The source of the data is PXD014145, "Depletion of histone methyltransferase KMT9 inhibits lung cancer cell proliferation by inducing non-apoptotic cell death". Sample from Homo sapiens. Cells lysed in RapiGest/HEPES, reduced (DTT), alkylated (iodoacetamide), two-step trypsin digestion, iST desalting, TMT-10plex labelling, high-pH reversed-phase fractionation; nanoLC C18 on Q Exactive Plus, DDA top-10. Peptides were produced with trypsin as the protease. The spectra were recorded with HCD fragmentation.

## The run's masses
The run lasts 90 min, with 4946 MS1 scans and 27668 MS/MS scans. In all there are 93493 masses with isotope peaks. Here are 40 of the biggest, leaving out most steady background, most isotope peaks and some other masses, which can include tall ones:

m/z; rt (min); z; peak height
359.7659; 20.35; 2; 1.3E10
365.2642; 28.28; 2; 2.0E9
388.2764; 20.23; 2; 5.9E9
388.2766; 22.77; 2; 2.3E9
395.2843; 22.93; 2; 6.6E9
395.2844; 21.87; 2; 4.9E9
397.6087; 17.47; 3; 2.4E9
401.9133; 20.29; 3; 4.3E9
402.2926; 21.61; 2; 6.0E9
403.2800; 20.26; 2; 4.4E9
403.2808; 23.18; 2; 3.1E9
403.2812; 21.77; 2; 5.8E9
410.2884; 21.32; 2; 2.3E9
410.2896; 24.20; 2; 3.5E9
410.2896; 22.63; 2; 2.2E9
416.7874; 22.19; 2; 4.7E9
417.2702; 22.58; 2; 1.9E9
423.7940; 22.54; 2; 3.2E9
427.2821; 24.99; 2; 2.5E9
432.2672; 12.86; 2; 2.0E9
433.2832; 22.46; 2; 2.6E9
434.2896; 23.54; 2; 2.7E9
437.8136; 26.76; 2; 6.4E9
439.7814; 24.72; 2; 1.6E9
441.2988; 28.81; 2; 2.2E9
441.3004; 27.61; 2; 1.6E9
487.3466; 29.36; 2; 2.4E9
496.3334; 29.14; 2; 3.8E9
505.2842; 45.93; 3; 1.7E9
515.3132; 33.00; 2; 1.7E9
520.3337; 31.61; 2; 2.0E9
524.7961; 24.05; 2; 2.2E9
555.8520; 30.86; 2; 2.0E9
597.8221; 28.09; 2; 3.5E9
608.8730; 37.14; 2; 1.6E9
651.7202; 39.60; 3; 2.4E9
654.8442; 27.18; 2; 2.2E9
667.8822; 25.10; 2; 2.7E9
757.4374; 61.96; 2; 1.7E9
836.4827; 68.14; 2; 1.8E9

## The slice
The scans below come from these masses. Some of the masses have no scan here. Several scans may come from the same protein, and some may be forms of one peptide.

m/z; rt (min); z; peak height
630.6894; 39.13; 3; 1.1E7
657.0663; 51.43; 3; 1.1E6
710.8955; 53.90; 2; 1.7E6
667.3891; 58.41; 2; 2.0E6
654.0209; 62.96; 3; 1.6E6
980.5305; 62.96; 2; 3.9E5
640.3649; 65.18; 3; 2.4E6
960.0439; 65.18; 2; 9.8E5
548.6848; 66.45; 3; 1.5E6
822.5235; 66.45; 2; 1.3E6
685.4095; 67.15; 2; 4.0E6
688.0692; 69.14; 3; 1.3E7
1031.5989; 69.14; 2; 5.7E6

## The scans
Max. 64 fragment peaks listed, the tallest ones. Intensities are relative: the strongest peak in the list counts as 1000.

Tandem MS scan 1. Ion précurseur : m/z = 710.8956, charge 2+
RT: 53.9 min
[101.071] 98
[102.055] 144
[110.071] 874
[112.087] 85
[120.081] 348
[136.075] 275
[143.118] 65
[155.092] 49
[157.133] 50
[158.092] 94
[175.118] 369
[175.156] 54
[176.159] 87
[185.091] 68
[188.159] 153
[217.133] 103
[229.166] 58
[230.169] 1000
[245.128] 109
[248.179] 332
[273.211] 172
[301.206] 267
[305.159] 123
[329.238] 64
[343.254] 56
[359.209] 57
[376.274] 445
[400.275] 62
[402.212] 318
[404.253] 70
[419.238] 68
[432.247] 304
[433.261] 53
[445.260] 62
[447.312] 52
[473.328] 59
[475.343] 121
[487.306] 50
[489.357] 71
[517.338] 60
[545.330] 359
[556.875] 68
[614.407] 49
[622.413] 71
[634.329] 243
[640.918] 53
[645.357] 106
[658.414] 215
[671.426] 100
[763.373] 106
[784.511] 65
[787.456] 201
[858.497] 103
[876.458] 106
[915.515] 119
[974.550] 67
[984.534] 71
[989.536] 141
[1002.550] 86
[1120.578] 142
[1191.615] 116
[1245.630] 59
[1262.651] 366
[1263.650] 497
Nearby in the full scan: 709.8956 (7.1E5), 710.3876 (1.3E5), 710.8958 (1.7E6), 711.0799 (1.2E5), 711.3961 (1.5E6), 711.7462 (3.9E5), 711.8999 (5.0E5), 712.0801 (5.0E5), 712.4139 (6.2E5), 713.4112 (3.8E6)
Annotated peaks: 230.169 is intact tag, 175.118 is y1, 545.330 is b3, 120.081 is imm. F, 402.212 is y3-NH3, 432.247 is b2, 301.206 is b1, 634.329 is y6, 658.414 is b4, 787.456 is b5, 273.211 is a1, 102.055 is imm. E, 1120.578 is y10, 989.536 is y9, 305.159 is y2-NH3, 915.515 is b7, 763.373 is y7, 876.458 is y8, 858.497 is b6, 158.092 is y1-NH3, 1002.550 is b8, 112.087 is imm. R-NH3, 984.534 is b8-H2O, 404.253 is a2, 419.238 is y3, 974.550 is a8, 517.338 is a3
Best hit: (tmt)-AMLIEAGSPFR
Match probability: 0.99

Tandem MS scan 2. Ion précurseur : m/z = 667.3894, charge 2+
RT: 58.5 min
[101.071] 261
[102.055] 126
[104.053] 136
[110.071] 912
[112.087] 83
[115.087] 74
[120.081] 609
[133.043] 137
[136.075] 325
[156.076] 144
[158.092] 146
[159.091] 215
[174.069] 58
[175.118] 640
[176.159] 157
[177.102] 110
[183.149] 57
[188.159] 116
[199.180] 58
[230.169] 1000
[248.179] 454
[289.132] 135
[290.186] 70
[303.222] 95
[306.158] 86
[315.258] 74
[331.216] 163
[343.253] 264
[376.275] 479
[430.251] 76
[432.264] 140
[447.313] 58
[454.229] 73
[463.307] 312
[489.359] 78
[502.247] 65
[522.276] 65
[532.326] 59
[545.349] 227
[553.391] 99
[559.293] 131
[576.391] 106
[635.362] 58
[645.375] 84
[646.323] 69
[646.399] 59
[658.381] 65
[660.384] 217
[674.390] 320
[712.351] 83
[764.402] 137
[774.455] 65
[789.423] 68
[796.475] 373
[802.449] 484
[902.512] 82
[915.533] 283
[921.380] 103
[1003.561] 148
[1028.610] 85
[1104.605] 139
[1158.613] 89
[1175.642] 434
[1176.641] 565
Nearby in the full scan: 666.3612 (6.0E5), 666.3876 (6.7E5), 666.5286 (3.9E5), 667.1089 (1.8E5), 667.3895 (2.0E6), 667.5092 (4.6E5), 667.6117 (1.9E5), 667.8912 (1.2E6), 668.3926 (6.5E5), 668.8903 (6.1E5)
Annotated peaks: 230.169 is intact tag, 175.118 is y1, 802.449 is b5, 674.390 is b4, 915.533 is b6, 101.071 is imm. Q, 545.349 is b3, 660.384 is y5, 331.216 is b1, 1003.561 is y8, 158.092 is y1-NH3, 432.264 is b2, 104.053 is imm. M, 289.132 is y2-NH3, 102.055 is imm. E, 303.222 is a1, 306.158 is y2, 1028.610 is b7, 112.087 is imm. R-NH3, 902.512 is y7, 789.423 is y6, 774.455 is a5, 658.381 is prec-H2O++, 532.326 is y4, 646.399 is a4
Best hit: (tmt)-TTLEQLLMR
Match probability: 0.99

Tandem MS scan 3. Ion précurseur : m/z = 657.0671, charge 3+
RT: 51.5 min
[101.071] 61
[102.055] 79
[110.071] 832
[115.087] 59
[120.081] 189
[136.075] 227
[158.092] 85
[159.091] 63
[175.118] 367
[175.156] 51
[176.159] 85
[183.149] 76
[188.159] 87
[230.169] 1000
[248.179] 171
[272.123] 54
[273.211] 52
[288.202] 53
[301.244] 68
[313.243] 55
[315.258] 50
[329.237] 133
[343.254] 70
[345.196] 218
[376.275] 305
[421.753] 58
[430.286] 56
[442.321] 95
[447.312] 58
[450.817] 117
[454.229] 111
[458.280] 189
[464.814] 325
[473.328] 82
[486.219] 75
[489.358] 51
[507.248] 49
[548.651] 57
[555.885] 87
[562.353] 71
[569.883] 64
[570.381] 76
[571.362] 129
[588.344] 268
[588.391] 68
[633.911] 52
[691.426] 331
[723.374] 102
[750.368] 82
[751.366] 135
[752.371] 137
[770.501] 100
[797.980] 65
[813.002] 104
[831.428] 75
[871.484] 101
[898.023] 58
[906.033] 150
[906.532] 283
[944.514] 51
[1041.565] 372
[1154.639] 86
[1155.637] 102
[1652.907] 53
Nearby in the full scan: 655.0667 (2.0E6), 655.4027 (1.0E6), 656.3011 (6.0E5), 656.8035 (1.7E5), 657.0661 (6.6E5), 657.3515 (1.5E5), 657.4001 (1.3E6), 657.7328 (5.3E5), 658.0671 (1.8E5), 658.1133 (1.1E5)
Annotated peaks: 230.169 is intact tag, 1041.565 is y9, 175.118 is y1, 691.426 is b8++, 464.814 is b4++, 588.344 is y5, 345.196 is b1, 458.280 is b2, 571.362 is b3, 454.229 is internal PIQD, 813.002 is y12++, 158.092 is y1-NH3, 570.381 is b6++ isotope, 831.428 is y7, 797.980 is b10++, 569.883 is b6++, 101.071 is imm. Q, 430.286 is a2, 288.202 is y2, 633.911 is b7++, 944.514 is y8
Best hit: (tmt)-DLLK(tmt)PIQDVNSLR
Match probability: 0.99

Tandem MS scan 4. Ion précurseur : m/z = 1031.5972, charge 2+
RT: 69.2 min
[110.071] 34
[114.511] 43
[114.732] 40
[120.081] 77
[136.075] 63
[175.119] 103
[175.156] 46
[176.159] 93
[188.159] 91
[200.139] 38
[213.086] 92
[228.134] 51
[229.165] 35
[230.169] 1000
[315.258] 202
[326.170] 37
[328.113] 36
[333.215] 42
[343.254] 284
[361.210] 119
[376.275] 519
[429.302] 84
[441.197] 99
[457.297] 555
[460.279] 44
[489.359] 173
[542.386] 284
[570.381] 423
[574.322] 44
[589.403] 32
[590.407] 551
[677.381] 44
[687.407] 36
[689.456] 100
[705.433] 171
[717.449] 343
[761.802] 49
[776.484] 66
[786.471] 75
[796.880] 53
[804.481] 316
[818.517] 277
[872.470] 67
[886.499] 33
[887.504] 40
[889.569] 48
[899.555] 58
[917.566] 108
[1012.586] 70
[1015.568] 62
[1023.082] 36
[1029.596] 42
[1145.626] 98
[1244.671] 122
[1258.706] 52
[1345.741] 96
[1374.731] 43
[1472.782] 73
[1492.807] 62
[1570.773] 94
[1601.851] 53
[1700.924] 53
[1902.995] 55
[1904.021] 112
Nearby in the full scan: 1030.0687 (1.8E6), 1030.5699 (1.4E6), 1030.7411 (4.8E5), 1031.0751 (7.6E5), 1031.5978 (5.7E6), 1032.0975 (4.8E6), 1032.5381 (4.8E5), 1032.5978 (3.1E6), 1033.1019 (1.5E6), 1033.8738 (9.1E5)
Annotated peaks: 230.169 is intact tag, 457.297 is b2, 590.407 is y3, 376.275 is y1, 570.381 is b3, 717.449 is b4, 804.481 is b5, 343.254 is b1, 542.386 is a3, 818.517 is y5, 315.258 is a1, 489.359 is y2, 705.433 is y4, 1244.671 is b9, 917.566 is b6, 689.456 is a4, 441.197 is internal LDPD, 1145.626 is y8, 1345.741 is y10, 213.086 is internal DP, 429.302 is a2, 120.081 is imm. F, 786.471 is b5-H2O, 1472.782 is b11, 1012.586 is y7-H2O, 776.484 is a5, 1492.807 is y11, 1015.568 is b7-NH3, 899.555 is b6-H2O, 1258.706 is y9, 228.134 is internal NL, 889.569 is a6, 200.139 is internal NL-CO, 326.170 is internal LDP, 1023.082 is prec-NH3++, 328.113 is internal DPD
Best hit: (tmt)-LNLFSLDPDIDTLK(tmt)
Match probability: 0.99

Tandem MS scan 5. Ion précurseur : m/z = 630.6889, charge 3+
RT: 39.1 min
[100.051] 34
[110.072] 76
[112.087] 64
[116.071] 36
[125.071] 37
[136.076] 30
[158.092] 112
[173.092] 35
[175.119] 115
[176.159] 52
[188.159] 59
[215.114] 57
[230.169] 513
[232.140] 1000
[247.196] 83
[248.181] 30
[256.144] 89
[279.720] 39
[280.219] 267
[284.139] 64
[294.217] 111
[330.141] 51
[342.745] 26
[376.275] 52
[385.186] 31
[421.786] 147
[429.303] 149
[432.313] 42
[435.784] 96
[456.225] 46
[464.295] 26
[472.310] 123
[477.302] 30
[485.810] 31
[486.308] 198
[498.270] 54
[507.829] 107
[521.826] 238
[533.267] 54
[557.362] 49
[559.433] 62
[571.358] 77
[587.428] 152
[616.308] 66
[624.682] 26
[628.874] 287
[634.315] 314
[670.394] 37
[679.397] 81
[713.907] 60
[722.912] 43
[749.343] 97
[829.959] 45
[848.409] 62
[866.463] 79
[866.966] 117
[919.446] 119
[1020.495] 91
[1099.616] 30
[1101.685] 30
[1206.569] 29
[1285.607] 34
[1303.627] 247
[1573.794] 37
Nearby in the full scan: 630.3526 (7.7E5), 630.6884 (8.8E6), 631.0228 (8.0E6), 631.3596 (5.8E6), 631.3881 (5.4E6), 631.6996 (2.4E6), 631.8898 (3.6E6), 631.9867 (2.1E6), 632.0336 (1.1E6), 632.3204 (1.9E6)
Annotated peaks: 232.140 is y2, 230.169 is intact tag, 634.315 is y6, 628.874 is b7++, 1303.627 is y12, 521.826 is b5++, 486.308 is b4++, 587.428 is b1, 919.446 is y9, 175.119 is y1, 158.092 is y1-NH3, 294.217 is b1++, 749.343 is y7, 435.784 is b3++, 1020.495 is y10, 256.144 is internal PW-CO, 679.397 is b8++, 571.358 is b6++, 616.308 is y6-H2O, 284.139 is internal PW, 112.087 is imm. R-NH3, 559.433 is a1, 848.409 is y8, 713.907 is b9-H2O++, 215.114 is y2-NH3, 533.267 is y5, 330.141 is y3-NH3, 456.225 is internal PWTA, 829.959 is b11++, 722.912 is b9++, 670.394 is b8-H2O++, 173.092 is internal TA, 1285.607 is y12-H2O, 385.186 is internal PWT, 477.302 is b4-H2O++, 1206.569 is y11, 342.745 is b2++, 624.682 is prec-H2O+++
Best hit: (tmt)-K(tmt)PWTAVDTSVDGR
Match probability: 0.99

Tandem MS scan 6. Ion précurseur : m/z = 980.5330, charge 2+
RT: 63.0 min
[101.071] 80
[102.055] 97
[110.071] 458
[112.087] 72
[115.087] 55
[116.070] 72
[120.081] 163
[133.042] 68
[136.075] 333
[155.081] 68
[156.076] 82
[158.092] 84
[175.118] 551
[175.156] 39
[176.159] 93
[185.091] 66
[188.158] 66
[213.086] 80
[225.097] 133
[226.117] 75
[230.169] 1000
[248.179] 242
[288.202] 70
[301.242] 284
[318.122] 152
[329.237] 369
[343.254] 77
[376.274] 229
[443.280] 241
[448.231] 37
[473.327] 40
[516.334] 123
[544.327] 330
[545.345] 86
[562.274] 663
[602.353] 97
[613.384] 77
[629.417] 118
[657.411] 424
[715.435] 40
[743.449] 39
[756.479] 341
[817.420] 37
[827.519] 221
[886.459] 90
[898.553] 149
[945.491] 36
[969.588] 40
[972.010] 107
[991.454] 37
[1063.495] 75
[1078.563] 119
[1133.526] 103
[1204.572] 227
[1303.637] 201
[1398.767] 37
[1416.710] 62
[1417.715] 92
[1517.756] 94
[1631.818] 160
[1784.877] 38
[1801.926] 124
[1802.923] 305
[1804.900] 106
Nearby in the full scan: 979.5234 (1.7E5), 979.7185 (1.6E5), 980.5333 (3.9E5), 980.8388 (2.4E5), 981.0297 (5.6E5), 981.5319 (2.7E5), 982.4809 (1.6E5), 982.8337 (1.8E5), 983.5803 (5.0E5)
Annotated peaks: 230.169 is intact tag, 562.274 is y4, 175.118 is y1, 657.411 is b4, 329.237 is b1, 756.479 is b5, 544.327 is b3, 301.242 is a1, 443.280 is b2, 1204.572 is y11, 827.519 is b6, 1303.637 is y12, 1631.818 is y15, 318.122 is y2-NH3, 898.553 is b7, 516.334 is a3, 629.417 is a4, 972.010 is prec-NH3++, 1133.526 is y10, 1517.756 is y14, 1417.715 is y13 isotope, 158.092 is y1-NH3, 112.087 is imm. R-NH3, 133.042 is imm. C(cam), 1416.710 is y13, 969.588 is b8, 448.231 is y3, 991.454 is y8, 1398.767 is b12
Best hit: (tmt)-VNTLVAAANSLDNLC(cam)R
Match probability: 0.99

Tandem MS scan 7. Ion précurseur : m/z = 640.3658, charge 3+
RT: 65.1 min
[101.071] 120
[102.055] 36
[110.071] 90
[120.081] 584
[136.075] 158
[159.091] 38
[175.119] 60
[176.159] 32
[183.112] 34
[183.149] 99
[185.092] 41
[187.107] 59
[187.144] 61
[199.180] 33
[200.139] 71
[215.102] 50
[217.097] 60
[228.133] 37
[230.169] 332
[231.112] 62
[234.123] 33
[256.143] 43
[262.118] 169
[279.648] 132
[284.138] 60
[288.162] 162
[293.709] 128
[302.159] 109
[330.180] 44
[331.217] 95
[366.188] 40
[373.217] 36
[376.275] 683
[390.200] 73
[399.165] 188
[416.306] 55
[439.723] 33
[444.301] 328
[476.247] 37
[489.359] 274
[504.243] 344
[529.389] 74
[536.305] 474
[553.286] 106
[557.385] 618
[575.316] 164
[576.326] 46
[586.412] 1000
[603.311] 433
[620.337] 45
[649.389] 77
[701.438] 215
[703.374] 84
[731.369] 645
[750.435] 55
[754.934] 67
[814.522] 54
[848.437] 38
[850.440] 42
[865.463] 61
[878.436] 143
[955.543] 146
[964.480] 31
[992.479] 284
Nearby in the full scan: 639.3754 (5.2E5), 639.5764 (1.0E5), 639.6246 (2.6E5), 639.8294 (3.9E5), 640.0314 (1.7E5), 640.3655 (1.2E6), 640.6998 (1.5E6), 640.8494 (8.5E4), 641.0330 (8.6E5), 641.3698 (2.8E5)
Annotated peaks: 586.412 is y3, 376.275 is y1, 731.369 is b4, 120.081 is imm. F, 603.311 is b3, 504.243 is b2, 230.169 is intact tag, 992.479 is b6, 489.359 is y2, 701.438 is y4, 262.118 is internal FN, 575.316 is a3, 878.436 is b5, 293.709 is y3++, 101.071 is imm. Q, 703.374 is a4, 390.200 is b1, 200.139 is internal VQ-CO, 814.522 is y5, 850.440 is a5, 228.133 is internal VQ, 476.247 is a2, 234.123 is internal FN-CO, 964.480 is a6
Best hit: (tmt)-C(cam)NVQFNLLDPLK(tmt)
Match probability: 0.99

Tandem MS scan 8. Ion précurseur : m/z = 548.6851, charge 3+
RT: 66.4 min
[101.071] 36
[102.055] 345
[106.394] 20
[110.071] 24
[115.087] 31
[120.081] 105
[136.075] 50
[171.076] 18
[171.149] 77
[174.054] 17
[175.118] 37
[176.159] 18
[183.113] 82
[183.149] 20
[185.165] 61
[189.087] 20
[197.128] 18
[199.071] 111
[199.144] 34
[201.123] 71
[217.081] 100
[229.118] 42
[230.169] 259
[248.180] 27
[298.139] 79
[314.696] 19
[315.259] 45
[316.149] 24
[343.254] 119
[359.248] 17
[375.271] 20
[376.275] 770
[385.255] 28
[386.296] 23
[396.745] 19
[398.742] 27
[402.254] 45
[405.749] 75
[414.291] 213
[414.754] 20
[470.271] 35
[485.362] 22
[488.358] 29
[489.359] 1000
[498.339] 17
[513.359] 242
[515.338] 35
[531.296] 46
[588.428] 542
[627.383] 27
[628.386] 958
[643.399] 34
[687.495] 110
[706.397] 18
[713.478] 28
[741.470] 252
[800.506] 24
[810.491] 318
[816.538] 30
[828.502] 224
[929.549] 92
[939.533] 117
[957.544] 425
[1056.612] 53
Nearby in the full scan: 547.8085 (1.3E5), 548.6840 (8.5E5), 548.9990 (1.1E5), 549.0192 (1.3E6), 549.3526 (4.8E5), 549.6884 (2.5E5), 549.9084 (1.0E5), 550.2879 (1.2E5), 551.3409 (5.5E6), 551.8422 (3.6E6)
Annotated peaks: 489.359 is y2, 628.386 is b4, 376.275 is y1, 588.428 is y3, 957.544 is b7, 102.055 is imm. E, 810.491 is b6-H2O, 230.169 is intact tag, 741.470 is b5, 513.359 is b3, 828.502 is b6, 414.291 is b2, 343.254 is b1, 939.533 is b7-H2O, 199.071 is internal SE-H2O, 687.495 is y4, 217.081 is internal SE, 929.549 is a7, 183.113 is internal LS-H2O, 298.139 is internal DLS-H2O, 171.149 is internal VV-CO, 201.123 is internal LS, 1056.612 is b8, 315.259 is a1, 229.118 is internal DL, 199.144 is internal VV, 816.538 is y5, 713.478 is a5, 800.506 is a6, 316.149 is internal DLS, 386.296 is a2, 485.362 is a3, 189.087 is internal SE-CO, 359.248 is y1-NH3
Best hit: (tmt)-LAVDLSEVVIK(tmt)
Match probability: 0.99

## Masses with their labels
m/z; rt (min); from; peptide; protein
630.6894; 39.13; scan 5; (tmt)-K(tmt)PWTAVDTSVDGR; IGF2R
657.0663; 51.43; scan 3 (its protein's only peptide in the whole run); (tmt)-DLLK(tmt)PIQDVNSLR; KDM3A (rests on one peptide)
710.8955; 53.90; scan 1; (tmt)-AMLIEAGSPFR; TRRAP
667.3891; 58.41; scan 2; (tmt)-TTLEQLLMR; TRRAP
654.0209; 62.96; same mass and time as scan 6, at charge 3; (tmt)-VNTLVAAANSLDNLC(cam)R; TRRAP
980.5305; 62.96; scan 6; (tmt)-VNTLVAAANSLDNLC(cam)R; TRRAP
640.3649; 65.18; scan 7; (tmt)-C(cam)NVQFNLLDPLK(tmt); ZNF280C
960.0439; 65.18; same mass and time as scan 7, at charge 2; (tmt)-C(cam)NVQFNLLDPLK(tmt); ZNF280C
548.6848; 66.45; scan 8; (tmt)-LAVDLSEVVIK(tmt); TRRAP
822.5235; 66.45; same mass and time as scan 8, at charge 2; (tmt)-LAVDLSEVVIK(tmt); TRRAP
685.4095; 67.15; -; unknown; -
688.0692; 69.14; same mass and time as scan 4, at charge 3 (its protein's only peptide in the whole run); (tmt)-LNLFSLDPDIDTLK(tmt); DOCK10 (rests on one peptide)
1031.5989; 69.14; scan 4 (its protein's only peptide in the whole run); (tmt)-LNLFSLDPDIDTLK(tmt); DOCK10 (rests on one peptide)

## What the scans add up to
- Scans 1, 2, 6 and 8: 4 peptides of Transformation/transcription domain-associated protein (TRRAP, Q9Y4A5). These scans cover residues 1208-1216, 1545-1555, 2005-2015 and 3835-3850 of its 3859 residues.